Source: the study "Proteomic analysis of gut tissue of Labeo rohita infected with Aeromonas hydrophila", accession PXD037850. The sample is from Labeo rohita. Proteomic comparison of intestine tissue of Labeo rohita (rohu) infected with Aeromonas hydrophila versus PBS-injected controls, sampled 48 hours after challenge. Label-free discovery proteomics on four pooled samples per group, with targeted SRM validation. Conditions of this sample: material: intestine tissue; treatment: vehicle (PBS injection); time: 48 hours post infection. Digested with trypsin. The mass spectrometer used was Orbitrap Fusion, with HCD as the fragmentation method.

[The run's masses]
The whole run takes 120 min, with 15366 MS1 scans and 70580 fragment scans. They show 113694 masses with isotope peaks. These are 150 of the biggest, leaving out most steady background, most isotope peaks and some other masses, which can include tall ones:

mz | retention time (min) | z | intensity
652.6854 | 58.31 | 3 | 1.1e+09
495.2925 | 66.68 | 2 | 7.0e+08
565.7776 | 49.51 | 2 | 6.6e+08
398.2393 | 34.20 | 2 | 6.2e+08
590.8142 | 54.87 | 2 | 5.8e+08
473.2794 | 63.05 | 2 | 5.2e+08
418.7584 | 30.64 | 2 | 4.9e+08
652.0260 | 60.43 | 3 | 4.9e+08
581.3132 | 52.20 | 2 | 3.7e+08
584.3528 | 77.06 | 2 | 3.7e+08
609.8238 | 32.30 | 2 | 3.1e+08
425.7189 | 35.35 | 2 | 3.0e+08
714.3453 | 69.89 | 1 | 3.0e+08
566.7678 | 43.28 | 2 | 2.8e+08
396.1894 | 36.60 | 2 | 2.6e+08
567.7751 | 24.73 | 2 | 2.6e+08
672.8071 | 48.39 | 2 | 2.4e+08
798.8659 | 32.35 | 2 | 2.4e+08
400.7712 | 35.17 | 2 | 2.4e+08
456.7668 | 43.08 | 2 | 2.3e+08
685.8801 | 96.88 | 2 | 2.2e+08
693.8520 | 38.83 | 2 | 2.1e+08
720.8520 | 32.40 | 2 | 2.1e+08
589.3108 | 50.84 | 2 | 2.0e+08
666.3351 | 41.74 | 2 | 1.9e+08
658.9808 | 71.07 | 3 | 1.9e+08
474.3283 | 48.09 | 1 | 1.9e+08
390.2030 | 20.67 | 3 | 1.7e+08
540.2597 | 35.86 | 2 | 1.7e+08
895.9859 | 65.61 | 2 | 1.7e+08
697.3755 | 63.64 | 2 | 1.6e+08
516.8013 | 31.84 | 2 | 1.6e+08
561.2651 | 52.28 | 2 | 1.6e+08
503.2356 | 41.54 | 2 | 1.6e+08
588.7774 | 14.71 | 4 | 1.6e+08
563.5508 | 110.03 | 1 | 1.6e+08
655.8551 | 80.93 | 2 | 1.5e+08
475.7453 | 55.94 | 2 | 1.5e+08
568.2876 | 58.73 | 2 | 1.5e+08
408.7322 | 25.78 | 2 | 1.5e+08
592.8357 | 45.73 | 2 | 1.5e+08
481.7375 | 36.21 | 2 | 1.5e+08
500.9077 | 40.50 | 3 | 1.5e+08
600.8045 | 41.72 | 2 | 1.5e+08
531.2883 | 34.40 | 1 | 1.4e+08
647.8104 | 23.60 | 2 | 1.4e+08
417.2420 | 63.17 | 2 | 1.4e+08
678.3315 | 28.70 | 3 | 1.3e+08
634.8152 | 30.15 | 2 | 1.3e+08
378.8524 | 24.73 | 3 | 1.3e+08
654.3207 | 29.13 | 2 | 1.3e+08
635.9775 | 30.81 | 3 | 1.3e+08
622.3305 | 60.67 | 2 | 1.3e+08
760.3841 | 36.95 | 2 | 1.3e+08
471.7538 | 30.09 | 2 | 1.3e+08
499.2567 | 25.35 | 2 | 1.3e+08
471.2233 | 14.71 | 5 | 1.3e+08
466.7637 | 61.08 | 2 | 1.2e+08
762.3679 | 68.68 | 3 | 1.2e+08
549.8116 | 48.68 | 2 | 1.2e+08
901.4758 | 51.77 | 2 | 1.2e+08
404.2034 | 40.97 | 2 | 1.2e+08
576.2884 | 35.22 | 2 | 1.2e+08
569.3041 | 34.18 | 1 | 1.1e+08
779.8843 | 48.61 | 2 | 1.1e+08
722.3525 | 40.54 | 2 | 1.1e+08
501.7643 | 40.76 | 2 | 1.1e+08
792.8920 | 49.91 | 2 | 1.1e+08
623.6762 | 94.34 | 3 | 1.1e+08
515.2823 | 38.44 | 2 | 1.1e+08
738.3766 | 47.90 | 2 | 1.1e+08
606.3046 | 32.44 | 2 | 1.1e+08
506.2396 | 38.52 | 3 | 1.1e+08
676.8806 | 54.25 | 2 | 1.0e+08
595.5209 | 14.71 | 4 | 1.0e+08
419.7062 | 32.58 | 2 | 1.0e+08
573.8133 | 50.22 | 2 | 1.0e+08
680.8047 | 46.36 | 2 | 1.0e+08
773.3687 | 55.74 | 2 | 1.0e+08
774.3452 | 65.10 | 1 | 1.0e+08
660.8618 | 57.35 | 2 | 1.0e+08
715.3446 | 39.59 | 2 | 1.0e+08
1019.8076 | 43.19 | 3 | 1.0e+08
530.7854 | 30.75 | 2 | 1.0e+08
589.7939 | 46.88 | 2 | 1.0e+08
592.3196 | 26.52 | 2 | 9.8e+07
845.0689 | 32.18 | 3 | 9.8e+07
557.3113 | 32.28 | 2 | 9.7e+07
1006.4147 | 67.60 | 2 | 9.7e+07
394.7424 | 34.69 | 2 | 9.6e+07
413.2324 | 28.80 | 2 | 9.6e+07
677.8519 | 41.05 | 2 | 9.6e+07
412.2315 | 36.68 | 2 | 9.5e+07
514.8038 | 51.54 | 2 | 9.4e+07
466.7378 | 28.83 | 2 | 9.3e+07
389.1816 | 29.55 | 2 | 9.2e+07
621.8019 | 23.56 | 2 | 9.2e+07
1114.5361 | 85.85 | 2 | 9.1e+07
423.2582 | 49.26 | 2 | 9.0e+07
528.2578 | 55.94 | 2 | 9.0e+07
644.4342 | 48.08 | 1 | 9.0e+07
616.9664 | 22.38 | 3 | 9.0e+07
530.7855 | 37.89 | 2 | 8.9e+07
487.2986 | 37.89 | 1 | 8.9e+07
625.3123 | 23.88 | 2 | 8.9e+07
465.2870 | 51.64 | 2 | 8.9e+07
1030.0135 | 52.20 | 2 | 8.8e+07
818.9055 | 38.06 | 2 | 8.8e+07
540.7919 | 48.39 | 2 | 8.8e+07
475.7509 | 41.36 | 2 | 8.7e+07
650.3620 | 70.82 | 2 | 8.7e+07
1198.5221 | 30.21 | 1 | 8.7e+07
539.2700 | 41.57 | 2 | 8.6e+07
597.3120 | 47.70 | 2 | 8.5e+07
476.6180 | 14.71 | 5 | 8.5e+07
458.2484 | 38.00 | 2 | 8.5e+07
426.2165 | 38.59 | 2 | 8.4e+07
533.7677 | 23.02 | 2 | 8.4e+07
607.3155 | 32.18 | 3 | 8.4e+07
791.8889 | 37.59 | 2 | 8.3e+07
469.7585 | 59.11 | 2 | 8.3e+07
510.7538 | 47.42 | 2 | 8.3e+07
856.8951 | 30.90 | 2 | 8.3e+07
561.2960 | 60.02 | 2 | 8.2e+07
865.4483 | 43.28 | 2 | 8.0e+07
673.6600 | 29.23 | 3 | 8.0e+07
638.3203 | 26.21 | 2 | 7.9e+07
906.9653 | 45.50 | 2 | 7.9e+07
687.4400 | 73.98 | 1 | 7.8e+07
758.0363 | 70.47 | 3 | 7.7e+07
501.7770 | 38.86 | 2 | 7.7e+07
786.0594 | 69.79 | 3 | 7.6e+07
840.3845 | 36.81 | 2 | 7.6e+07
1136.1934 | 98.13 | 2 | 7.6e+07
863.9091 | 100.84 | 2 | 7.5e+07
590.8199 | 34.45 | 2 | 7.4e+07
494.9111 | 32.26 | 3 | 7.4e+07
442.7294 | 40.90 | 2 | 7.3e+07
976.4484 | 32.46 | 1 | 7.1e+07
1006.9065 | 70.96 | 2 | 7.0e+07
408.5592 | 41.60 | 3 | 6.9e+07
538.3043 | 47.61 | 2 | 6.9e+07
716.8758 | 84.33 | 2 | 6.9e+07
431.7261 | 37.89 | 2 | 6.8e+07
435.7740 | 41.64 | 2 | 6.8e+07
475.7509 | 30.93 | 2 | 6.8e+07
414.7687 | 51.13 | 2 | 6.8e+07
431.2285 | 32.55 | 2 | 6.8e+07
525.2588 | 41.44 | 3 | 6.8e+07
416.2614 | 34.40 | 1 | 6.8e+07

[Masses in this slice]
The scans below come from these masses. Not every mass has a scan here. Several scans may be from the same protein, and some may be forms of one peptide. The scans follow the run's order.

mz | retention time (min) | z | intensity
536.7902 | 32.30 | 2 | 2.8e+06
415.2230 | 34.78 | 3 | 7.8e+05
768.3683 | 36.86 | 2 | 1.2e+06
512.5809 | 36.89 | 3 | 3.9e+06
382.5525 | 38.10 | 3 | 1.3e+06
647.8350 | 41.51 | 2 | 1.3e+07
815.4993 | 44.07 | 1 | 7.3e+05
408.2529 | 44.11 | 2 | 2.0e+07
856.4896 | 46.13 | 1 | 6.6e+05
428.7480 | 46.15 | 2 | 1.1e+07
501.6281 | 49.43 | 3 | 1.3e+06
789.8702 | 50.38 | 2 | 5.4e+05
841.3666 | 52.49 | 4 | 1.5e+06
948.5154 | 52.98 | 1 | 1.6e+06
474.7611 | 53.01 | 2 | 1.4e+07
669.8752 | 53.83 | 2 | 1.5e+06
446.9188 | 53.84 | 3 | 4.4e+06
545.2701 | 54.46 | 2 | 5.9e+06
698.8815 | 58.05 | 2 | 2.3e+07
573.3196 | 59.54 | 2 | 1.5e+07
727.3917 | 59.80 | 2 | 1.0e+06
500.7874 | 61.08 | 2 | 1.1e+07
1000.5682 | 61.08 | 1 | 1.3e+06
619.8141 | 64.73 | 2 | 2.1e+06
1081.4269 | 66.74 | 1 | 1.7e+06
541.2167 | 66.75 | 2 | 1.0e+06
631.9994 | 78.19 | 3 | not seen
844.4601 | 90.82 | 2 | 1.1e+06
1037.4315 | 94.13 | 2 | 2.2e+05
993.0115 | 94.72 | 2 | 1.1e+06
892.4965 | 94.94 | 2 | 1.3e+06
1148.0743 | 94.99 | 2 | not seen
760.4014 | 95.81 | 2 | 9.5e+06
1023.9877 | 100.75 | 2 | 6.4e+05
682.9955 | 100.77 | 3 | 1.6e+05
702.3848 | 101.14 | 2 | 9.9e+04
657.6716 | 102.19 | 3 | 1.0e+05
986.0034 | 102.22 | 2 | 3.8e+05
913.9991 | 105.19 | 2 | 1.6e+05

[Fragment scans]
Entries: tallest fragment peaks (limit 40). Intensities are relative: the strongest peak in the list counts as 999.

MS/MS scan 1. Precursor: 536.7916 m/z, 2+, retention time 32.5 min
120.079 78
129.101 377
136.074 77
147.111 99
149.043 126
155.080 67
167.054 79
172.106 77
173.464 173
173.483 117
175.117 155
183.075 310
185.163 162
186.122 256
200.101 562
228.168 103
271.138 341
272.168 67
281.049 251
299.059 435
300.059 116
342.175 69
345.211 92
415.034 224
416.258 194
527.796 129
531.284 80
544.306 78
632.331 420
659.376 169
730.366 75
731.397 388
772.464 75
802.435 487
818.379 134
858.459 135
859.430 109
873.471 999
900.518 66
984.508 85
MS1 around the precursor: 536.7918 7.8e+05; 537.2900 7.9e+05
Putative peptide: AQAAVTDIQR
Certainty: very high, 99%
Source protein: Dehydrogenase/reductase SDR family member 13 (H4Q32_022120, A0ABQ8M9S9)
Annotated peaks: 873.471 y8, 200.101 b2, 802.435 y7, 632.331 y5, 731.397 y6, 271.138 b3, 183.075 b2-NH3, 416.258 y3, 175.117 y1, 984.508 y9-NH3, 531.284 y4, 172.106 a2, 342.175 b4

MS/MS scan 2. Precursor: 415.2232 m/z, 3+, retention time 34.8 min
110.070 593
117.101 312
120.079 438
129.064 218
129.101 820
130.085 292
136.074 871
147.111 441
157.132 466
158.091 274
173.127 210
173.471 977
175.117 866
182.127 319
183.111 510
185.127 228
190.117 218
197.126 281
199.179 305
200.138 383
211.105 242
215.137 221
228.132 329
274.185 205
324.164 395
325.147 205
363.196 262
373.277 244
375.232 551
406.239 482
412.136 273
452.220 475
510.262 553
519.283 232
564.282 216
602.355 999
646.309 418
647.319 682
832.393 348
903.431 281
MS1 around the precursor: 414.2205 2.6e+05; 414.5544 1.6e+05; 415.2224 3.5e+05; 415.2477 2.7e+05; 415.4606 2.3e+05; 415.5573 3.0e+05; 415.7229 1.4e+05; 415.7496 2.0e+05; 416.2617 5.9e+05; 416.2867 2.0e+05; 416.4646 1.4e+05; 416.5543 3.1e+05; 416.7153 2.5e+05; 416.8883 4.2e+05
Putative peptide: VQLAGQHFTSR
Certainty: very high, 99%
Source protein: Four and a half LIM domains 3-like protein (ROHU_016765, A0A498NIJ0)
Annotated peaks: 175.117 y1, 647.319 y5, 110.070 immonium H, 510.262 y4, 452.220 y8(2+), 120.079 immonium F, 324.164 y5(2+), 200.138 a2, 832.393 y7, 228.132 b2, 903.431 y8, 158.091 y1-NH3, 363.196 y3, 211.105 b2-NH3, 564.282 y10-NH3(2+)

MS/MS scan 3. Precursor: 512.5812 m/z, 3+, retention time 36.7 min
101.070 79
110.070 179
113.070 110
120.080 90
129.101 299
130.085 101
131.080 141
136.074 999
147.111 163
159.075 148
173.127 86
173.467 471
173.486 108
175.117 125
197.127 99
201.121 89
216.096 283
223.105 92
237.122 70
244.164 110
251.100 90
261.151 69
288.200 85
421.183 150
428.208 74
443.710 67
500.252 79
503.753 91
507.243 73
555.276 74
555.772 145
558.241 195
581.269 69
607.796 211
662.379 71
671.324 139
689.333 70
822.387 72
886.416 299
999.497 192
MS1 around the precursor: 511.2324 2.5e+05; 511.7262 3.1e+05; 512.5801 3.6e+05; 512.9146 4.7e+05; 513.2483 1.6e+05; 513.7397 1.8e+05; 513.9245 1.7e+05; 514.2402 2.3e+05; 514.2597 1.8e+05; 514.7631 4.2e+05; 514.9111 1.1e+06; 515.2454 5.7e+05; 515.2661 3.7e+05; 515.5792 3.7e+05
Putative peptide: GTYSQLSQLHC(cam)NK
Certainty: very high, 99%
Source protein: GATOR complex protein NPRL3 (ROHU_017592, A0A498NFT9)
Annotated peaks: 136.074 immonium Y, 129.101 y1-H2O, 886.416 y7, 216.096 int. SQ, 607.796 y10(2+), 558.241 y4, 999.497 y8, 110.070 immonium H, 147.111 y1, 421.183 y3, 159.075 b2, 555.772 y9-NH3(2+), 131.080 y2(2+), 671.324 y5, 130.085 y1-NH3, 223.105 int. YS-CO, 251.100 int. YS, 201.121 int. LS, 173.127 int. LS-CO, 500.252 y8(2+), 101.070 immonium Q, 555.276 y9-H2O(2+), 689.333 y11(2+), 261.151 y2, 443.710 y7(2+)

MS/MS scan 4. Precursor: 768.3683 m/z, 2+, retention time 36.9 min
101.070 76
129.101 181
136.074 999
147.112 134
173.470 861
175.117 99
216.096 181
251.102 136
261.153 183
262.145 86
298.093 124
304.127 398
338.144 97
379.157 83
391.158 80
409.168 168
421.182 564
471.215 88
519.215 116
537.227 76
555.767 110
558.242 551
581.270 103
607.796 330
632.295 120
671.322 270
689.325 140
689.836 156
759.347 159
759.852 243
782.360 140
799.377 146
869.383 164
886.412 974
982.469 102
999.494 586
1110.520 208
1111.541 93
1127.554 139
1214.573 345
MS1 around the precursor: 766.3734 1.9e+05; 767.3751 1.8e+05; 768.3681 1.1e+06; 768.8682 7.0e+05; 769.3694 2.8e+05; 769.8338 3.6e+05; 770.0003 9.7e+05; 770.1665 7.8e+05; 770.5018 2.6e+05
The same neutral mass as scan 3, at another charge and at about the same time. Recurring here: that scan's y2, y3, y4, y5, y7, y8, y10(2+) and y11(2+).
Putative peptide: GTYSQLSQLHC(cam)NK
Certainty: very high, 99%
Source protein: GATOR complex protein NPRL3 (ROHU_017592, A0A498NFT9)
Annotated peaks: 136.074 immonium Y, 886.412 y7, 999.494 y8, 421.182 y3, 558.242 y4, 304.127 b3-H2O, 1214.573 y10, 607.796 y10(2+), 671.322 y5, 759.852 p-NH3(2+), 1110.520 y9-NH3, 261.153 y2, 129.101 y1-H2O, 216.096 int. SQ, 409.168 b4, 869.383 y7-NH3, 759.347 p-H2O(2+), 799.377 y6, 782.360 y6-NH3, 689.325 y11(2+), 1127.554 y9, 251.102 int. YS, 147.112 y1, 298.093 int. HC(cam), 632.295 b6-H2O, 519.215 b5-H2O, 555.767 y9-NH3(2+), 982.469 y8-NH3, 379.157 int. YSQ, 391.158 b4-H2O, 537.227 b5, 101.070 immonium Q

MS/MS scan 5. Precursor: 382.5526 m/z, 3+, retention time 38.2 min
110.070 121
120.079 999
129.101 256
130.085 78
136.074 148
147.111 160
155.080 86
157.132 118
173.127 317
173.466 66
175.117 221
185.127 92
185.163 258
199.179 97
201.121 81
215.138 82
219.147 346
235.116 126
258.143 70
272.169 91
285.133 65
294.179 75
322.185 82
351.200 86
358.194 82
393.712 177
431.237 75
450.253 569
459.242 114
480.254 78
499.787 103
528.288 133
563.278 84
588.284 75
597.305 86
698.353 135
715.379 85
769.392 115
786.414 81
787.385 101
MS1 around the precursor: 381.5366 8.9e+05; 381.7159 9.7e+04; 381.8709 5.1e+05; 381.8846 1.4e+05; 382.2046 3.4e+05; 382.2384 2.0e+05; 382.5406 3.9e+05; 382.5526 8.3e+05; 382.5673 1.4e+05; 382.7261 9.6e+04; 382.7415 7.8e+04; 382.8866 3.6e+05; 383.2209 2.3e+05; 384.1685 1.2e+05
Putative peptide: FVLATGERPR
Certainty: very high, 99%
Source protein: thioredoxin-disulfide reductase (NADPH) (ROHU_016128, A0A498NL18)
Annotated peaks: 120.079 immonium F, 450.253 y8(2+), 219.147 a2, 175.117 y1, 393.712 y7(2+), 698.353 y6-NH3, 157.132 int. LA-CO, 769.392 y7-NH3, 499.787 y9(2+), 185.127 int. LA, 272.169 y2, 597.305 y5-NH3, 715.379 y6, 358.194 y6(2+), 786.414 y7

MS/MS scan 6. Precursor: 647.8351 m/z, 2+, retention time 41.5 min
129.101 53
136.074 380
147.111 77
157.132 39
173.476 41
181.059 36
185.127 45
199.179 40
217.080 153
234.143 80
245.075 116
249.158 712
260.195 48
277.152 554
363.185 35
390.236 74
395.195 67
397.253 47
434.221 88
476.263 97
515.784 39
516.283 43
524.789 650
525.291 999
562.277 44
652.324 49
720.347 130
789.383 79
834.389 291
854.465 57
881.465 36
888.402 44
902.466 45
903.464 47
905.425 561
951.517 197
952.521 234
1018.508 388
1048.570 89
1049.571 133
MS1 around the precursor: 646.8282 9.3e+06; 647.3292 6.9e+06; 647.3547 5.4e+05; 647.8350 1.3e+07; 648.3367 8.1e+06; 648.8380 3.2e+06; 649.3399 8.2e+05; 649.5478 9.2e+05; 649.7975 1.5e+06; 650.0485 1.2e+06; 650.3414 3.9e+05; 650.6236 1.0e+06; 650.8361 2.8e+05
Putative peptide: YLIANASQAESK
Certainty: very high, 99%
Source protein: 14-3-3 beta alpha-A (ROHU_019000, A0A498NAG5)
Annotated peaks: 249.158 a2, 905.425 y9, 277.152 b2, 1018.508 y10, 136.074 immonium Y, 834.389 y8, 217.080 int. ES, 720.347 y7, 434.221 y4, 234.143 y2, 147.111 y1, 390.236 b3, 129.101 y1-H2O, 185.127 int. IA, 562.277 y5, 888.402 y9-NH3, 157.132 int. IA-CO, 363.185 y3

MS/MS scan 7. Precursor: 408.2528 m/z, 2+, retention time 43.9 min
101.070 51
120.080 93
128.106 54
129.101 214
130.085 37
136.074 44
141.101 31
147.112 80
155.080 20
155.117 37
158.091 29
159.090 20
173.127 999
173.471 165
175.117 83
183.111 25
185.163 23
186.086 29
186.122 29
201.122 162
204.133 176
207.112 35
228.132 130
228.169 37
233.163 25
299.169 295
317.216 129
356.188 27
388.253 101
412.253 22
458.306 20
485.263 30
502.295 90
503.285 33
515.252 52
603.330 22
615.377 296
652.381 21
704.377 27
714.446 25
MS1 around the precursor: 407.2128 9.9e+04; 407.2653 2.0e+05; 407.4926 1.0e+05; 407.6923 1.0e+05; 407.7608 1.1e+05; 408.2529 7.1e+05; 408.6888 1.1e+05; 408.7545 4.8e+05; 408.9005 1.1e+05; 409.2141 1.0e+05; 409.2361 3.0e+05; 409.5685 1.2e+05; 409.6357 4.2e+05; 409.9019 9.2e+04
Putative peptide: TVLNALGK
Certainty: very high, 99%
Source protein: GATOR complex protein NPRL3 (ROHU_017592, A0A498NFT9)
Annotated peaks: 173.127 a2, 615.377 y6, 299.169 int. LNA, 129.101 y1-H2O, 204.133 y2, 201.122 b2, 228.132 int. LN, 317.216 y3, 388.253 y4, 502.295 y5, 147.112 y1, 130.085 y1-NH3, 485.263 y5-NH3, 158.091 int. NA-CO, 186.086 int. NA, 186.122 y2-H2O, 356.188 int. NALG, 183.111 b2-H2O, 714.446 y7, 412.253 int. LNAL

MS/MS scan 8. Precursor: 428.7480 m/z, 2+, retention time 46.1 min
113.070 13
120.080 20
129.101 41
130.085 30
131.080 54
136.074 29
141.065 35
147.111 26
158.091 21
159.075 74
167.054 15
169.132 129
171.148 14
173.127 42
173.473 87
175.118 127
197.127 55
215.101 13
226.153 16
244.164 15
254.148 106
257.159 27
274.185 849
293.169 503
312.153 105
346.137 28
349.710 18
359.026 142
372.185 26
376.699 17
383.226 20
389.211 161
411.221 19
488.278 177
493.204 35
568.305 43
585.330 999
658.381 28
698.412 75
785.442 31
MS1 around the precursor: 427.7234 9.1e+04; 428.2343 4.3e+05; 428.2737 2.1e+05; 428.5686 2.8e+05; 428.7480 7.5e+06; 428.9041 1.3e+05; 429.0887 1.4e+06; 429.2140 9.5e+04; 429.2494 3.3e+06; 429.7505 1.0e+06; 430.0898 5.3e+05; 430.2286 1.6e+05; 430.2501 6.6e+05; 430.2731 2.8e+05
Putative peptide: ASLPVDVR
Certainty: very high, 99%
Source protein: Carboxypeptidase A1 (ROHU_007428, A0A498NWE3)
Annotated peaks: 585.330 y5, 274.185 y2, 293.169 y5(2+), 488.278 y4, 389.211 y3, 169.132 int. PV-CO, 175.118 y1, 254.148 b3-H2O, 312.153 int. PVD, 698.412 y6, 159.075 b2, 197.127 int. PV, 131.080 a2, 568.305 y5-NH3, 141.065 b2-H2O, 785.442 y7, 257.159 y2-NH3, 372.185 y3-NH3, 158.091 y1-NH3, 411.221 int. PVDV, 349.710 y6(2+), 244.164 a3, 215.101 int. VD

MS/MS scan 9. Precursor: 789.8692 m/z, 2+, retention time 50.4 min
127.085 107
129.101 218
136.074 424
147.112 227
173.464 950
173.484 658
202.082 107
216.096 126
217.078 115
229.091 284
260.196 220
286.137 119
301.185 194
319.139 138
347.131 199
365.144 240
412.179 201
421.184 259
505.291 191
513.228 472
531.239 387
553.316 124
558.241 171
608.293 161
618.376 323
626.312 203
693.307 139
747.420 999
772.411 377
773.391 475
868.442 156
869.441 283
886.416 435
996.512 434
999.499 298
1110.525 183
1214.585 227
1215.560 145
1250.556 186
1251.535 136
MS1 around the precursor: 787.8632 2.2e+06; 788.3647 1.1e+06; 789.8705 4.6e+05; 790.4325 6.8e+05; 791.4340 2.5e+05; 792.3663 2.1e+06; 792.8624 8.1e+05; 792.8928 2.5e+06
Against scan 4, the neutral mass is about 43.00 Da heavier. Shared peaks include scan 4's y1, y3, y4, y7, y8 and y10.
Putative peptide: (carb)-GTYSQLSQLHC(cam)NK
Certainty: low, 55%
Source protein: GATOR complex protein NPRL3 (ROHU_017592, A0A498NFT9), if the peptide is right
Annotated peaks: 886.416 y7, 136.074 immonium Y, 999.499 y8, 421.184 y3, 365.144 b3, 1214.585 y10, 147.112 y1, 129.101 y1-H2O, 347.131 b3-H2O, 1110.525 y9-NH3, 558.241 y4, 202.082 b2

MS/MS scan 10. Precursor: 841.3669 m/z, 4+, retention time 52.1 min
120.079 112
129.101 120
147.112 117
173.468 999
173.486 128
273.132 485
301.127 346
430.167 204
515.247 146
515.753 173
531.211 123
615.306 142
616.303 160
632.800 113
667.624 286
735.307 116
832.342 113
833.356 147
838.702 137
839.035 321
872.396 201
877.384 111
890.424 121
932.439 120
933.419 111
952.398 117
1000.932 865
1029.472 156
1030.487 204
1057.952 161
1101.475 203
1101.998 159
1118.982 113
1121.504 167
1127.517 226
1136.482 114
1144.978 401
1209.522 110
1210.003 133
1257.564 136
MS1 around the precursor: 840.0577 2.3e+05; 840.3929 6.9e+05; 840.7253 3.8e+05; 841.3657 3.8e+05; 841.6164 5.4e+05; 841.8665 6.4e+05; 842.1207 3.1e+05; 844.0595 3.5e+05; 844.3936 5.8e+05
Putative peptide: NWETGFGGPGASSNPC(cam)SQTYHGPSAHSESEVK
Certainty: high, 90%
Source protein: Carboxypeptidase A1 (ROHU_007428, A0A498NWE3)
Annotated peaks: 1000.932 y18(2+), 273.132 a2, 1144.978 y21(2+), 301.127 b2, 839.035 y24(3+)+i, 667.624 y18(3+), 1127.517 y11, 430.167 b3, 1101.475 y20(2+), 872.396 y16(2+), 1057.952 y19(2+), 838.702 y24(3+), 1257.564 y24(2+), 531.211 b4, 129.101 y1-H2O, 147.112 y1, 952.398 y17(2+), 735.307 b6, 1136.482 y21-NH3(2+), 832.342 b8-NH3, 632.800 y12(2+), 120.079 immonium F

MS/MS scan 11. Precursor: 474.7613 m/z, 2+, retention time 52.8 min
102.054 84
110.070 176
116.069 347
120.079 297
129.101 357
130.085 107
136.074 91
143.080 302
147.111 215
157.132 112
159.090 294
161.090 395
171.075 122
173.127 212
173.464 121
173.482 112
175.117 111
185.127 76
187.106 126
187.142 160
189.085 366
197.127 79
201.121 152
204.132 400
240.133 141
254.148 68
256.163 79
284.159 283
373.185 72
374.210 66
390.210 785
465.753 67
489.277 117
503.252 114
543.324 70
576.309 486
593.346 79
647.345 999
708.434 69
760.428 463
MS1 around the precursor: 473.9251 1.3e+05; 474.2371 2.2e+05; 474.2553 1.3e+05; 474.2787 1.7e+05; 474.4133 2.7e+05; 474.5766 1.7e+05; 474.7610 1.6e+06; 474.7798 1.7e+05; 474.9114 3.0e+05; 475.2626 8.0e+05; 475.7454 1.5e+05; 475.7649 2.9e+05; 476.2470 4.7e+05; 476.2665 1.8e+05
Putative peptide: STIASVWGK
Certainty: very high, 99%
Source protein: GATOR complex protein NPRL3 (ROHU_017592, A0A498NFT9)
Annotated peaks: 647.345 y6, 390.210 y3, 576.309 y5, 760.428 y7, 204.132 y2, 161.090 a2, 189.085 b2, 129.101 y1-H2O, 159.090 immonium W, 284.159 b3-H2O, 147.111 y1, 187.106 y2-NH3, 171.075 b2-H2O, 489.277 y4, 157.132 int. IA-CO, 130.085 y1-NH3, 185.127 int. IA, 373.185 y3-NH3, 465.753 p-H2O(2+)

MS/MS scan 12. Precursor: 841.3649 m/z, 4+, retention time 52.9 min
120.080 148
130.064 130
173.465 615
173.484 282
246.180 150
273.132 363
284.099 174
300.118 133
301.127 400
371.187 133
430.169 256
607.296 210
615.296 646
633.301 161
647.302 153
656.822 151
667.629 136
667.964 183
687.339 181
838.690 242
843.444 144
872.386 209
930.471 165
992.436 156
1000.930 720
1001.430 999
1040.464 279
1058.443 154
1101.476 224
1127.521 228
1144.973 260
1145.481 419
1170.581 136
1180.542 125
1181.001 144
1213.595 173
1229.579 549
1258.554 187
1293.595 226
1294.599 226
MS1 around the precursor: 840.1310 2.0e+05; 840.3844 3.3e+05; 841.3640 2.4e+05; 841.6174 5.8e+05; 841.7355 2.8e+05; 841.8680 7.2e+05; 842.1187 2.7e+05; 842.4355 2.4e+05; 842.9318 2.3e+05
Same precursor as scan 10. Shared peaks include scan 10's b3, y11, y16(2+), y18(2+), y18(3+), y20(2+), y21(2+) and y24(3+).
Putative peptide: NWETGFGGPGASSNPC(cam)SQTYHGPSAHSESEVK
Certainty: high, 90%
Source protein: Carboxypeptidase A1 (ROHU_007428, A0A498NWE3)
Annotated peaks: 1001.430 y18(2+)+i, 1000.930 y18(2+), 1145.481 y21(2+)+i, 301.127 b2, 273.132 a2, 1144.973 y21(2+), 430.169 b3, 838.690 y24(3+), 1127.521 y11, 1101.476 y20(2+), 872.386 y16(2+), 667.964 y18(3+)+i, 284.099 b2-NH3, 992.436 y18-NH3(2+), 246.180 y2, 120.080 immonium F, 667.629 y18(3+)

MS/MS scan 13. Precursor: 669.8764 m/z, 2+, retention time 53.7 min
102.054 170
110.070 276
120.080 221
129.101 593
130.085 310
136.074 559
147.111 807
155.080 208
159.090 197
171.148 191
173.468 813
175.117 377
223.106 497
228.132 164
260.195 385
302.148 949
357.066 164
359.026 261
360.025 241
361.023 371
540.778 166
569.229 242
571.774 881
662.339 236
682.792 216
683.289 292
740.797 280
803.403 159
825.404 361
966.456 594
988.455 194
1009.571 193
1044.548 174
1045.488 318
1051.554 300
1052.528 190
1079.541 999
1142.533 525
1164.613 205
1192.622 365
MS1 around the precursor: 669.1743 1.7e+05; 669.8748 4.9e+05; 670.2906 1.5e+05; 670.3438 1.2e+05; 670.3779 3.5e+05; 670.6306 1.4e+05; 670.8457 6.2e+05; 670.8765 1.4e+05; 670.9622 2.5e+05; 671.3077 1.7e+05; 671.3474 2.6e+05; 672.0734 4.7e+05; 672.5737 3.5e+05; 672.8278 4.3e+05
Putative peptide: SYEGRPLYLLK
Certainty: high, 90%
Source protein: Carboxypeptidase A1 (ROHU_007428, A0A498NWE3)
Annotated peaks: 1079.541 b9, 147.111 y1, 966.456 b8, 129.101 y1-H2O, 136.074 immonium Y, 223.106 a2, 260.195 y2, 1192.622 b10, 130.085 y1-NH3, 102.054 immonium E, 803.403 b7
Apparently also in the isolation window: VVPGYYTVATDR (2+, m/z 670.85): 175.117 y1, 662.339 y6, 825.404 y7, 1045.488 y9, 1142.533 y10

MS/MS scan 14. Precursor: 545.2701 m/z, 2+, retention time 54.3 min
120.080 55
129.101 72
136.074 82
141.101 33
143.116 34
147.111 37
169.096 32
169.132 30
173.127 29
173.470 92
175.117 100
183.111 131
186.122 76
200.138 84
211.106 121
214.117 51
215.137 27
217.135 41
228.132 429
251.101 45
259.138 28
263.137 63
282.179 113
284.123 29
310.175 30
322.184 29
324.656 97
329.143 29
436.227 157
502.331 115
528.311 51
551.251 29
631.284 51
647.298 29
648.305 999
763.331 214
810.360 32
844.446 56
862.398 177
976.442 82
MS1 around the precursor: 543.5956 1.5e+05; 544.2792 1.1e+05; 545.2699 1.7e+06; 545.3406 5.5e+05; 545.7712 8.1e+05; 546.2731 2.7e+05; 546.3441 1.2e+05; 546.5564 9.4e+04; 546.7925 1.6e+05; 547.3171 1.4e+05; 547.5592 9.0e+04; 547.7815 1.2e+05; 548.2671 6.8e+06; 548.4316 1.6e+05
Putative peptide: LNVDPDNFR
Certainty: very high, 99%
Source protein: GATOR complex protein NPRL3 (ROHU_017592, A0A498NFT9)
Annotated peaks: 648.305 y5, 228.132 b2, 763.331 y6, 862.398 y7, 436.227 y3, 211.106 b2-NH3, 175.117 y1, 324.656 y5(2+), 200.138 a2, 976.442 y8, 186.122 int. NV-CO, 120.080 immonium F, 214.117 int. NV, 631.284 y5-NH3, 310.175 b3-NH3, 322.184 y2, 329.143 int. NVD, 551.251 y4

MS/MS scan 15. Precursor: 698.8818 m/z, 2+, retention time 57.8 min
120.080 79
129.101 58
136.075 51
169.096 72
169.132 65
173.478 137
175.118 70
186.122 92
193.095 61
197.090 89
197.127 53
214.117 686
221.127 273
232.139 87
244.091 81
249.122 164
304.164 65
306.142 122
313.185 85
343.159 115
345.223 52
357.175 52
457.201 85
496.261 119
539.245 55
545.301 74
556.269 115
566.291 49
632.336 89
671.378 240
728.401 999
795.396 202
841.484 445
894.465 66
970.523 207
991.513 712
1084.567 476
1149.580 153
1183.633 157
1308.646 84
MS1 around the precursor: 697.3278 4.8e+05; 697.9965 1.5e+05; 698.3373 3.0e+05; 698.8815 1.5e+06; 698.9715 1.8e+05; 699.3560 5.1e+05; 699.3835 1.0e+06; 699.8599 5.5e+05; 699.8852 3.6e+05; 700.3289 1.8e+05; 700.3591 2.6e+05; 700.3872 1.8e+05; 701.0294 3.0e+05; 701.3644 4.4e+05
Putative peptide: VNVNEIGPQTLGR
Certainty: very high, 99%
Source protein: GATOR complex protein NPRL3 (ROHU_017592, A0A498NFT9)
Annotated peaks: 728.401 y7, 214.117 b2, 1084.567 y10, 841.484 y8, 671.378 y6, 970.523 y9, 1183.633 y11, 343.159 int. VNE, 556.269 b5, 186.122 a2, 197.090 b2-NH3, 232.139 y2, 457.201 int. NVNE, 313.185 b3, 244.091 int. NE, 175.118 y1, 539.245 b5-NH3, 357.175 int. NEI, 345.223 y3
Apparently also in the isolation window: TFGTPVYSPVSSR (2+, m/z 699.36): 249.122 b2, 306.142 b3, 545.301 y5, 632.336 y6, 795.396 y7, 894.465 y8, 991.513 y9, 1149.580 y11

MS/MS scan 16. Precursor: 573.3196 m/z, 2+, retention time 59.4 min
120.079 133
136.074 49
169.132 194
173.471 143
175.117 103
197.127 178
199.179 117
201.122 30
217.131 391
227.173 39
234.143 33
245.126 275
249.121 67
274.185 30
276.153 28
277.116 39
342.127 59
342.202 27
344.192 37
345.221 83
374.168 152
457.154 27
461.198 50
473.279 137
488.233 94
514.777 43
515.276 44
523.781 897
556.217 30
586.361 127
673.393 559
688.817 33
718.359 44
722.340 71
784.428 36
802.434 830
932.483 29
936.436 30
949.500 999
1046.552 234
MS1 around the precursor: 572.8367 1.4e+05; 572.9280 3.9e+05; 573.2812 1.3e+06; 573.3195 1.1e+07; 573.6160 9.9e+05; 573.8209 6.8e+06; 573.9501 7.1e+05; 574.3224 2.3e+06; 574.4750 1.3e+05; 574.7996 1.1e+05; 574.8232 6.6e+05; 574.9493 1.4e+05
Putative peptide: VPFESLQAVR
Certainty: very high, 99%
Source protein: Carboxypeptidase A1 (ROHU_007428, A0A498NWE3)
Annotated peaks: 949.500 y8, 523.781 y9(2+), 802.434 y7, 673.393 y6, 217.131 int. PF-CO, 245.126 int. PF, 1046.552 y9, 169.132 a2, 197.127 b2, 374.168 int. PFE, 473.279 y4, 120.079 immonium F, 586.361 y5, 175.117 y1, 345.221 y3, 249.121 int. FE-CO, 461.198 int. PFES, 515.276 y9-H2O(2+)+i, 514.777 y9-H2O(2+), 277.116 int. FE, 344.192 b3, 784.428 y7-H2O, 201.122 int. SL, 274.185 y2, 932.483 y8-NH3
Apparently also in the isolation window: LLDPEDVDVPHPDEK (3+, m/z 573.28): 227.173 b2, 276.153 y2, 342.202 b3, 488.233 y4, 722.340 y6, 936.436 y8

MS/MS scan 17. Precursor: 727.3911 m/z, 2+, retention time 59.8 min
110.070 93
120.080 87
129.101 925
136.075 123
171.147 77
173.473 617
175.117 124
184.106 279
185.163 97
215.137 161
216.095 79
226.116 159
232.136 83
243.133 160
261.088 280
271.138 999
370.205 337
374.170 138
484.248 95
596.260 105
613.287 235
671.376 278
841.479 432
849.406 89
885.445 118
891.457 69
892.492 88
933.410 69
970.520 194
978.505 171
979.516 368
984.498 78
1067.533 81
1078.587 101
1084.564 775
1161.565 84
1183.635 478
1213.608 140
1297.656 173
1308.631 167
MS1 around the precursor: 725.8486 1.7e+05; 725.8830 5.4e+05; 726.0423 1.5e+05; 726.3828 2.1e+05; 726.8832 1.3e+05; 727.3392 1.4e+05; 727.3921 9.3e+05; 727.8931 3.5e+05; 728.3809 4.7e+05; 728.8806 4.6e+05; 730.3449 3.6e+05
Compared with scan 15, this peptide measures about 57.02 Da heavier. The peaks in common include scan 15's y1, y2, y6, y8, y9, y10 and y11. Shifted by that mass: scan 15's b2 to 271.138, b3 to 370.205, b5 to 613.287.
Putative peptide: (cam)-VNVNEIGPQTLGR
Certainty: moderate, 65%
Source protein: GATOR complex protein NPRL3 (ROHU_017592, A0A498NFT9), if the peptide is right
Annotated peaks: 271.138 b2, 129.101 a1, 1084.564 y10, 1183.635 y11, 841.479 y8, 370.205 b3, 671.376 y6, 613.287 b5, 970.520 y9, 215.137 int. TL, 243.133 int. EI, 226.116 int. PQ, 175.117 y1, 596.260 b5-NH3, 484.248 b4, 232.136 y2, 1067.533 y10-NH3

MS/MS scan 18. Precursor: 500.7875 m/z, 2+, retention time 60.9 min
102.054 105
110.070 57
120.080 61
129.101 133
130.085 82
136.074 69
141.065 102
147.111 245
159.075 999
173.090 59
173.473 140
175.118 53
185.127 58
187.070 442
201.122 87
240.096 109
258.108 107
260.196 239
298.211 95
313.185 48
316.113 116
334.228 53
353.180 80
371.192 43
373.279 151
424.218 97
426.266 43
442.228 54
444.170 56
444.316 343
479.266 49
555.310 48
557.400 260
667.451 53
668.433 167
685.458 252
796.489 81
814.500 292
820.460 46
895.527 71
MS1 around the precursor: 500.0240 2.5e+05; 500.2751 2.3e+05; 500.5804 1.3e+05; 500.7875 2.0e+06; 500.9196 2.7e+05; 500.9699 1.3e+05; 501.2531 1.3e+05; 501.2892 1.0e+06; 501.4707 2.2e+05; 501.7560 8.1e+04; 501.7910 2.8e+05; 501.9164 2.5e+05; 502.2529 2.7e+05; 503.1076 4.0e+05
Putative peptide: DAEQIALLK
Certainty: very high, 99%
Source protein: Carboxypeptidase A1 (ROHU_007428, A0A498NWE3)
Annotated peaks: 159.075 a2, 187.070 b2, 444.316 y4, 814.500 y7, 557.400 y5, 685.458 y6, 147.111 y1, 260.196 y2, 668.433 y6-NH3, 373.279 y3, 129.101 y1-H2O, 316.113 b3, 240.096 int. EQ-H2O, 258.108 int. EQ, 102.054 immonium E, 298.211 int. IAL, 130.085 y1-NH3, 796.489 y7-H2O, 353.180 int. EQI-H2O, 185.127 int. IA, 444.170 b4, 442.228 int. AEQI, 313.185 int. QIA, 371.192 int. EQI, 426.266 int. QIAL

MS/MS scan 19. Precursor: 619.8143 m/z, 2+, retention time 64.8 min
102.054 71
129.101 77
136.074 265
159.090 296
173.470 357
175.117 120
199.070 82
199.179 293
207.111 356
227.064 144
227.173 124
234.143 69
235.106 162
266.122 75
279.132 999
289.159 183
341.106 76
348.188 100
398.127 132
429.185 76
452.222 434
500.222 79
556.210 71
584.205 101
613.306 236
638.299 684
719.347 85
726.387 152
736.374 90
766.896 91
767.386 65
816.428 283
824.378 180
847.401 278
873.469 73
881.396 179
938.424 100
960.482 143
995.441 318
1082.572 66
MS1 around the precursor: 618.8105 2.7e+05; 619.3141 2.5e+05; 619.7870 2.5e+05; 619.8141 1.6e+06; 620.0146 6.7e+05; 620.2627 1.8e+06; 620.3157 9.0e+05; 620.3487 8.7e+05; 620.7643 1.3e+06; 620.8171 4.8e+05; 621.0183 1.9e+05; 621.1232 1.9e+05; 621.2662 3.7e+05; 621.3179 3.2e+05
Putative peptide: AYLAYHQIPY
Certainty: very high, 98%
Source protein: Carboxypeptidase A1 (ROHU_007428, A0A498NWE3)
Annotated peaks: 279.132 y2, 207.111 a2, 847.401 b7, 136.074 immonium Y, 235.106 b2, 960.482 b8, 348.188 b3, 719.347 b6, 500.222 int. AYHQ, 429.185 int. YHQ

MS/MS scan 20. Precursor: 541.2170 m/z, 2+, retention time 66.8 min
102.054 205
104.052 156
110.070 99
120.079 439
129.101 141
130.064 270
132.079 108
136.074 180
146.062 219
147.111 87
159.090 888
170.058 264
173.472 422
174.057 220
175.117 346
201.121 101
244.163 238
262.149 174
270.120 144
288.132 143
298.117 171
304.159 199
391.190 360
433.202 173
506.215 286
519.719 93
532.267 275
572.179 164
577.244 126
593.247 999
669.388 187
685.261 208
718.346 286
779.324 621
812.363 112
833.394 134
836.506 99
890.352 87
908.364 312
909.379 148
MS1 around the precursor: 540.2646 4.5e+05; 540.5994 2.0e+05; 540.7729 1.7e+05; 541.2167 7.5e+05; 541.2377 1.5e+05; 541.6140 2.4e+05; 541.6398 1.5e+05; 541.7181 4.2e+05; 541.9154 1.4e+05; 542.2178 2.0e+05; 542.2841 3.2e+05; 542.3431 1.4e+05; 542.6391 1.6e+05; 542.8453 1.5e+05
Putative peptide: (ac)-MEWSDSER
Certainty: very high, 99%
Source protein: GATOR complex protein NPRL3 (ROHU_017592, A0A498NFT9)
Annotated peaks: 593.247 y5, 159.090 immonium W, 779.324 y6, 391.190 y3, 175.117 y1, 908.364 y7, 506.215 y4, 174.057 b1, 146.062 a1, 102.054 immonium E, 304.159 y2, 104.052 immonium M, 890.352 y7-H2O

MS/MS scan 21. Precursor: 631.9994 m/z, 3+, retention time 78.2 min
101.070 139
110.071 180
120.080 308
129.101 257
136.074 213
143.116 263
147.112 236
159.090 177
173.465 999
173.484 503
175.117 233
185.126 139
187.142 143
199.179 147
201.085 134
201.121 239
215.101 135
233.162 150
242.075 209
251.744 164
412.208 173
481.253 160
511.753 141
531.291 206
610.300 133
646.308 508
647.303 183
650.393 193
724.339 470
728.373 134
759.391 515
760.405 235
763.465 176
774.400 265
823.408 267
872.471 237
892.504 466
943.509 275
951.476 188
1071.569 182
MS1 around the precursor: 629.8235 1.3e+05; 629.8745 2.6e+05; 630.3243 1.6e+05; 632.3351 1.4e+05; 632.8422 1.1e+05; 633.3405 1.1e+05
Putative peptide: HVMIENVQALLDVEQR
Certainty: very high, 99%
Source protein: Carboxypeptidase A1 (ROHU_007428, A0A498NWE3)
Annotated peaks: 759.391 y6, 646.308 y5, 724.339 b6, 943.509 y8, 823.408 b7, 872.471 y7, 175.117 y1, 531.291 y4, 951.476 b8, 1071.569 y9, 110.071 immonium H, 412.208 b7(2+), 481.253 b4, 511.753 b9(2+), 101.070 immonium Q, 610.300 b5

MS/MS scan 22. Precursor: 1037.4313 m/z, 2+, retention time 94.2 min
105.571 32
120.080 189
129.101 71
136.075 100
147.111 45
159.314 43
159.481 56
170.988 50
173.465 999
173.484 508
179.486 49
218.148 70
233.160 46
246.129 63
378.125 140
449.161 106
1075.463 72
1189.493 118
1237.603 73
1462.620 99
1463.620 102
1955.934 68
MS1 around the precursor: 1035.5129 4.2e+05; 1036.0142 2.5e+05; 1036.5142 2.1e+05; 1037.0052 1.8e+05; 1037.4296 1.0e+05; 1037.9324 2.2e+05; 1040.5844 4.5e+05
Putative peptide: DDFAYC(cam)LNC(cam)FC(cam)NLYAK
Certainty: high, 90%
Source protein: a variant or close relative of Four and a half LIM domains 3-like protein (ROHU_016765, A0A498NIJ0)
Annotated peaks: 120.080 immonium F, 378.125 b3, 1189.493 y9, 449.161 b4, 1463.620 y11+i, 136.075 immonium Y, 1462.620 y11, 1075.463 y8, 129.101 y1-H2O, 218.148 y2, 147.111 y1

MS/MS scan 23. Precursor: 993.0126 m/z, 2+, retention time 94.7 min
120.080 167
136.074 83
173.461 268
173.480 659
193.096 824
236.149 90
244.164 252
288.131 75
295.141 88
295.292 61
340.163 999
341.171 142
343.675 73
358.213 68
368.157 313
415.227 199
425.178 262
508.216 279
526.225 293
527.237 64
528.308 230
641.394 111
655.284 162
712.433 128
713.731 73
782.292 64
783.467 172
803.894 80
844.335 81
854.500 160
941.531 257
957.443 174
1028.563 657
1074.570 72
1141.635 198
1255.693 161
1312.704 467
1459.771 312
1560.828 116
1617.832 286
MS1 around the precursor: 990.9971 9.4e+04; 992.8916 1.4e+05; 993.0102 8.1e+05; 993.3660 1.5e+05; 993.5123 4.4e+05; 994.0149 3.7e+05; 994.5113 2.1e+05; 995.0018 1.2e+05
Putative peptide: (cam)-YFGTFGNLSSAAAILGNPK
Certainty: moderate, 65%
Source protein: GATOR complex protein NPRL3 (ROHU_017592, A0A498NFT9), if the peptide is right
Annotated peaks: 340.163 a2, 193.096 a1, 1028.563 y11, 1312.704 y14, 368.157 b2, 1459.771 y15, 526.225 b4, 1617.832 y17, 508.216 b4-H2O, 425.178 b3, 941.531 y10, 244.164 y2, 528.308 y5, 415.227 y4, 1141.635 y12, 957.443 b8, 783.467 y8, 120.080 immonium F, 655.284 b5-H2O, 1255.693 y13, 854.500 y9, 712.433 y7, 1560.828 y16, 641.394 y6, 136.074 immonium Y

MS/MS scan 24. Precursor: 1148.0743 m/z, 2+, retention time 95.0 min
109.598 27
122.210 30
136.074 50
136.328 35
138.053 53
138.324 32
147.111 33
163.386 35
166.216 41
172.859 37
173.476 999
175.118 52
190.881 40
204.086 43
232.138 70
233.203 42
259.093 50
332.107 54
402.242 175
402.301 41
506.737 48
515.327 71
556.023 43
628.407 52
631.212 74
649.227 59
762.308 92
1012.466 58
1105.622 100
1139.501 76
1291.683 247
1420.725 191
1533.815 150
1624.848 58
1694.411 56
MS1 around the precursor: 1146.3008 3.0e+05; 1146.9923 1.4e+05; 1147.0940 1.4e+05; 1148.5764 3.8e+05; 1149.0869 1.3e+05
Putative peptide: STESDEIIEGEYNTVLIAVGR
Certainty: very high, 99%
Source protein: thioredoxin-disulfide reductase (NADPH) (ROHU_016128, A0A498NL18)
Annotated peaks: 1291.683 y12, 1420.725 y13, 402.242 y4, 1533.815 y14, 1105.622 y10, 762.308 b7, 631.212 b6-H2O, 515.327 y5, 232.138 y2, 649.227 b6, 332.107 int. ESD, 175.118 y1, 628.407 y6, 136.074 immonium Y

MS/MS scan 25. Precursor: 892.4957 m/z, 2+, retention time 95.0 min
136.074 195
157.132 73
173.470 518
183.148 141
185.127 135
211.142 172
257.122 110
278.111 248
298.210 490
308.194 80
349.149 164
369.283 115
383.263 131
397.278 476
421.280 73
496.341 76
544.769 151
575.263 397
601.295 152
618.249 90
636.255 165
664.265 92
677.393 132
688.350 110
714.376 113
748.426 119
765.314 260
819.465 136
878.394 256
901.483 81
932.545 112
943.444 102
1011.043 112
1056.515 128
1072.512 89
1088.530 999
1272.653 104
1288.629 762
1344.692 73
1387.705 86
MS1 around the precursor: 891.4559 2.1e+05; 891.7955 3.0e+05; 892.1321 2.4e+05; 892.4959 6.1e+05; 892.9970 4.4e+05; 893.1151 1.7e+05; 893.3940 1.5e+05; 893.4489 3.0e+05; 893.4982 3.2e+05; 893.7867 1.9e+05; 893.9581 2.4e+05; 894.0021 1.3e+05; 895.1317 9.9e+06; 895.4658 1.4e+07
Putative peptide: ALIVVPFAEGVIPDESK
Certainty: high, 90%
Source protein: Serine arginine-rich splicing factor 11 (ROHU_036693, A0A498MNI0)
Annotated peaks: 1288.629 y12, 298.210 b3, 397.278 b4, 575.263 y5, 601.295 int. PFAEGV, 185.127 b2, 369.283 a4, 688.350 y6, 1387.705 y13, 496.341 b5, 157.132 a2

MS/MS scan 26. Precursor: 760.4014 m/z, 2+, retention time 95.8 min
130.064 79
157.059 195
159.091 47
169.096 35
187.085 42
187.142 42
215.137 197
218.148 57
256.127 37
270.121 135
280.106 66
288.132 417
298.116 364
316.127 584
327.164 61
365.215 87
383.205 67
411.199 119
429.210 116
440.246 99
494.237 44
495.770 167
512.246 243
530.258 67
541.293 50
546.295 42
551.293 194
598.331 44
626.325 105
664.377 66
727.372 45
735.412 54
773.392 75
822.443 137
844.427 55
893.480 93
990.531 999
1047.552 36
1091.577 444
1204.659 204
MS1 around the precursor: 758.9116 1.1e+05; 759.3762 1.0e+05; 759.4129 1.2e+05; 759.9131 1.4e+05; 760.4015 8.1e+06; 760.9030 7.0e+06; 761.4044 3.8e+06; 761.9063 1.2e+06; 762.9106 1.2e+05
Putative peptide: EWITPASALWFAK
Certainty: very high, 99%
Source protein: Carboxypeptidase A1 (ROHU_007428, A0A498NWE3)
Annotated peaks: 990.531 y9, 316.127 b2, 1091.577 y10, 288.132 a2, 298.116 b2-H2O, 512.246 b4-H2O, 1204.659 y11, 215.137 int. IT, 551.293 y4, 495.770 y9(2+), 822.443 y7, 411.199 b3-H2O, 429.210 b3, 626.325 int. PASALW, 440.246 int. PASAL, 893.480 y8, 365.215 y3, 530.258 b4, 664.377 y5, 327.164 int. PASA, 218.148 y2, 735.412 y6, 159.091 immonium W, 546.295 y10(2+), 187.142 int. IT-CO, 256.127 int. PAS, 169.096 int. PA

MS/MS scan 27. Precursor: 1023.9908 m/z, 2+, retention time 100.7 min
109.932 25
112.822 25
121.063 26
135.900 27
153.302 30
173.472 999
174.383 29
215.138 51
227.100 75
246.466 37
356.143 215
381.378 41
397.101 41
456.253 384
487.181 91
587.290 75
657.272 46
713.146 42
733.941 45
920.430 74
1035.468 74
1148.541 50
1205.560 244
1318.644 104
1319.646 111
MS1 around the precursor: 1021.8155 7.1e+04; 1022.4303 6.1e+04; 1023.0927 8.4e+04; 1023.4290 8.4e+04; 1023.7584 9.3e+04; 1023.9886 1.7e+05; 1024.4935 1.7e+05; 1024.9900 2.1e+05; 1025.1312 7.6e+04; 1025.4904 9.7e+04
Putative peptide: ELPEEMLGLDFWMPPSR
Certainty: high, 90%
Source protein: Carboxypeptidase A1 (ROHU_007428, A0A498NWE3)
Annotated peaks: 456.253 y4, 1205.560 y10, 356.143 int. PEE, 1319.646 y11+i, 1318.644 y11, 487.181 int. PEEM, 587.290 y5, 920.430 y7, 1035.468 y8, 215.138 a2, 1148.541 y9

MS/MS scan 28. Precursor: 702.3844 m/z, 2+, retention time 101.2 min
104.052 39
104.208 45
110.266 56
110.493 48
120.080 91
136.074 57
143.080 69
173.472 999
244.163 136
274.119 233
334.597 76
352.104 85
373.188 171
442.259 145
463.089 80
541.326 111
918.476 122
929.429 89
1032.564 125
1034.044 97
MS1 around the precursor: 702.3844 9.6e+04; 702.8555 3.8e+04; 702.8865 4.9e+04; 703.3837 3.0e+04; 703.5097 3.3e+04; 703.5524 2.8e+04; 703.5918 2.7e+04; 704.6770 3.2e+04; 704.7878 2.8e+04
Putative peptide: (carb)-VMVLDYVVPTPK
Certainty: high, 85%
Source protein: thioredoxin-disulfide reductase (NADPH) (ROHU_016128, A0A498NL18)
Annotated peaks: 274.119 b2, 373.188 b3, 442.259 y4, 244.163 y2, 918.476 y8, 541.326 y5, 143.080 b1, 136.074 immonium Y, 104.052 immonium M

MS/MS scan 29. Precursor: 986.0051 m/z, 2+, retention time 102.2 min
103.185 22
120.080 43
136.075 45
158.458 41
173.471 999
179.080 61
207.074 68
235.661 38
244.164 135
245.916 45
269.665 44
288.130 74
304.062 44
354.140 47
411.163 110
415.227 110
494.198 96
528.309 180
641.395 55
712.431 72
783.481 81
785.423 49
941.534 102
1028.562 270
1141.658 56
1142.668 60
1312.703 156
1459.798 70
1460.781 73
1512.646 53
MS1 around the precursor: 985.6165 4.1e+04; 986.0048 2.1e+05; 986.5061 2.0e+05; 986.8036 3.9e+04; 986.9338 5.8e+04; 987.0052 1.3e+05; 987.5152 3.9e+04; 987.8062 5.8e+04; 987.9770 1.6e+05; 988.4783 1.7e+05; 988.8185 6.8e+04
Putative peptide: (carb)-YFGTFGNLSSAAAILGNPK
Certainty: high, 90%
Source protein: GATOR complex protein NPRL3 (ROHU_017592, A0A498NFT9)
Annotated peaks: 1028.562 y11, 528.309 y5, 1312.703 y14, 244.164 y2, 411.163 b3, 415.227 y4, 941.534 y10, 494.198 b4-H2O, 783.481 y8, 712.431 y7, 1459.798 y15, 207.074 b1, 179.080 a1, 1142.668 y12+i, 1141.658 y12, 641.395 y6, 354.140 b2, 136.075 immonium Y, 120.080 immonium F

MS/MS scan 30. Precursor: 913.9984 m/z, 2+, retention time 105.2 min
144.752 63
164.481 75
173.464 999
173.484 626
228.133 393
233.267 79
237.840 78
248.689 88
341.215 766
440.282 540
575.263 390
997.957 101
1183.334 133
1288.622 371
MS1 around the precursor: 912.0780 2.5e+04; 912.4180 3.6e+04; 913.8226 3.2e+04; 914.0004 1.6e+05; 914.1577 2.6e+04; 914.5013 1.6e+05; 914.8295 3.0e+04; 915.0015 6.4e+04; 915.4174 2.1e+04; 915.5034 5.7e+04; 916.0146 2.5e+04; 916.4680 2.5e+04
Putative peptide: (carb)-ALIVVPFAEGVIPDESK
Certainty: low, 40%
Source protein: Serine arginine-rich splicing factor 11 (ROHU_036693, A0A498MNI0), if the peptide is right
Annotated peaks: 341.215 b3, 440.282 b4, 228.133 b2, 575.263 y5, 1288.622 y12

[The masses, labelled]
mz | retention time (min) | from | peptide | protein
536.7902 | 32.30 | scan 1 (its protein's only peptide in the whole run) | AQAAVTDIQR | Dehydrogenase/reductase SDR family member 13 (A0ABQ8M9S9) (rests on one peptide)
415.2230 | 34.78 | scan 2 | VQLAGQHFTSR | Four and a half LIM domains 3-like protein (A0A498NIJ0)
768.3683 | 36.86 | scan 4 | GTYSQLSQLHC(cam)NK | GATOR complex protein NPRL3 (A0A498NFT9)
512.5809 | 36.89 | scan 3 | GTYSQLSQLHC(cam)NK | GATOR complex protein NPRL3 (A0A498NFT9)
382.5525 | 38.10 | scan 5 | FVLATGERPR | thioredoxin-disulfide reductase (NADPH) (A0A498NL18)
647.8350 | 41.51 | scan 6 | YLIANASQAESK | 14-3-3 beta alpha-A (A0A498NAG5)
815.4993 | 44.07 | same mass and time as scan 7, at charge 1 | TVLNALGK | GATOR complex protein NPRL3 (A0A498NFT9)
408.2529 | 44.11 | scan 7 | TVLNALGK | GATOR complex protein NPRL3 (A0A498NFT9)
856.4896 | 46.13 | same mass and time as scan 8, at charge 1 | ASLPVDVR | Carboxypeptidase A1 (A0A498NWE3)
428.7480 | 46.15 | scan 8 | ASLPVDVR | Carboxypeptidase A1 (A0A498NWE3)
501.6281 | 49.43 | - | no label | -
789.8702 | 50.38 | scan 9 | (carb)-GTYSQLSQLHC(cam)NK (uncertain) | GATOR complex protein NPRL3 (A0A498NFT9), if the peptide is right
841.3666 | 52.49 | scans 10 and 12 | NWETGFGGPGASSNPC(cam)SQTYHGPSAHSESEVK | Carboxypeptidase A1 (A0A498NWE3)
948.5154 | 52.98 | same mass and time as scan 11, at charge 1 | STIASVWGK | GATOR complex protein NPRL3 (A0A498NFT9)
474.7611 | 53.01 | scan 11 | STIASVWGK | GATOR complex protein NPRL3 (A0A498NFT9)
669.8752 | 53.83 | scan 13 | SYEGRPLYLLK | Carboxypeptidase A1 (A0A498NWE3)
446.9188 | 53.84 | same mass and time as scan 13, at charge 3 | SYEGRPLYLLK | Carboxypeptidase A1 (A0A498NWE3)
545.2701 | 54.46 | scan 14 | LNVDPDNFR | GATOR complex protein NPRL3 (A0A498NFT9)
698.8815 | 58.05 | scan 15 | VNVNEIGPQTLGR | GATOR complex protein NPRL3 (A0A498NFT9)
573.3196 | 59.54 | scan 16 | VPFESLQAVR | Carboxypeptidase A1 (A0A498NWE3)
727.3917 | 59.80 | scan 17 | (cam)-VNVNEIGPQTLGR (uncertain) | GATOR complex protein NPRL3 (A0A498NFT9), if the peptide is right
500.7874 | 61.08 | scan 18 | DAEQIALLK | Carboxypeptidase A1 (A0A498NWE3)
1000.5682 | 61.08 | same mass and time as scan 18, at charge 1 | DAEQIALLK | Carboxypeptidase A1 (A0A498NWE3)
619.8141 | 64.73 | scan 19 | AYLAYHQIPY | Carboxypeptidase A1 (A0A498NWE3)
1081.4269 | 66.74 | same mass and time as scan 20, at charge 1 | (ac)-MEWSDSER | GATOR complex protein NPRL3 (A0A498NFT9)
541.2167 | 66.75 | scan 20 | (ac)-MEWSDSER | GATOR complex protein NPRL3 (A0A498NFT9)
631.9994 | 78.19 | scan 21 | HVMIENVQALLDVEQR | Carboxypeptidase A1 (A0A498NWE3)
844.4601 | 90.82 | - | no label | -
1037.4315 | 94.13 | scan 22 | DDFAYC(cam)LNC(cam)FC(cam)NLYAK | a variant or close relative of Four and a half LIM domains 3-like protein (A0A498NIJ0)
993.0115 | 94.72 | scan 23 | (cam)-YFGTFGNLSSAAAILGNPK (uncertain) | GATOR complex protein NPRL3 (A0A498NFT9), if the peptide is right
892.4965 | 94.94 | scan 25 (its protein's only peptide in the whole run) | ALIVVPFAEGVIPDESK | Serine arginine-rich splicing factor 11 (A0A498MNI0) (rests on one peptide)
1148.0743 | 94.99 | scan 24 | STESDEIIEGEYNTVLIAVGR | thioredoxin-disulfide reductase (NADPH) (A0A498NL18)
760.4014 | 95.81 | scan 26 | EWITPASALWFAK | Carboxypeptidase A1 (A0A498NWE3)
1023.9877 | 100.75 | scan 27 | ELPEEMLGLDFWMPPSR | Carboxypeptidase A1 (A0A498NWE3)
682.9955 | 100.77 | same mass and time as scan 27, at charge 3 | ELPEEMLGLDFWMPPSR | Carboxypeptidase A1 (A0A498NWE3)
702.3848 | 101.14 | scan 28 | (carb)-VMVLDYVVPTPK | thioredoxin-disulfide reductase (NADPH) (A0A498NL18)
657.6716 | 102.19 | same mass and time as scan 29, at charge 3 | (carb)-YFGTFGNLSSAAAILGNPK | GATOR complex protein NPRL3 (A0A498NFT9)
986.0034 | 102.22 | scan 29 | (carb)-YFGTFGNLSSAAAILGNPK | GATOR complex protein NPRL3 (A0A498NFT9)
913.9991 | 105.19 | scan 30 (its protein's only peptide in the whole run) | (carb)-ALIVVPFAEGVIPDESK (only a guess) | Serine arginine-rich splicing factor 11 (A0A498MNI0), if the peptide is right (rests on one peptide)

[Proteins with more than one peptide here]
- Scans 2 and 22: 2 peptides of Four and a half LIM domains 3-like protein (ROHU_016765, A0A498NIJ0) or of its close relatives.
- Scans 3, 4, 7, 11, 14, 15, 20 and 29: 7 peptides of GATOR complex protein NPRL3 (ROHU_017592, A0A498NFT9). These scans cover residues 1-30, 41-59, 66-73 and 83-104 of its 655 residues. Scans 9, 17 and 23 may belong here too.
- Scans 5, 24 and 28: 3 peptides of thioredoxin-disulfide reductase (NADPH) (ROHU_016128, A0A498NL18). These scans cover residues 141-152, 262-271 and 378-398 of its 602 residues.
- Scans 8, 10, 12, 13, 16, 18, 19, 21, 26 and 27: 9 peptides of Carboxypeptidase A1 (ROHU_007428, A0A498NWE3). These scans cover residues 32-101, 150-160, 180-192 and 254-285 of its 417 residues.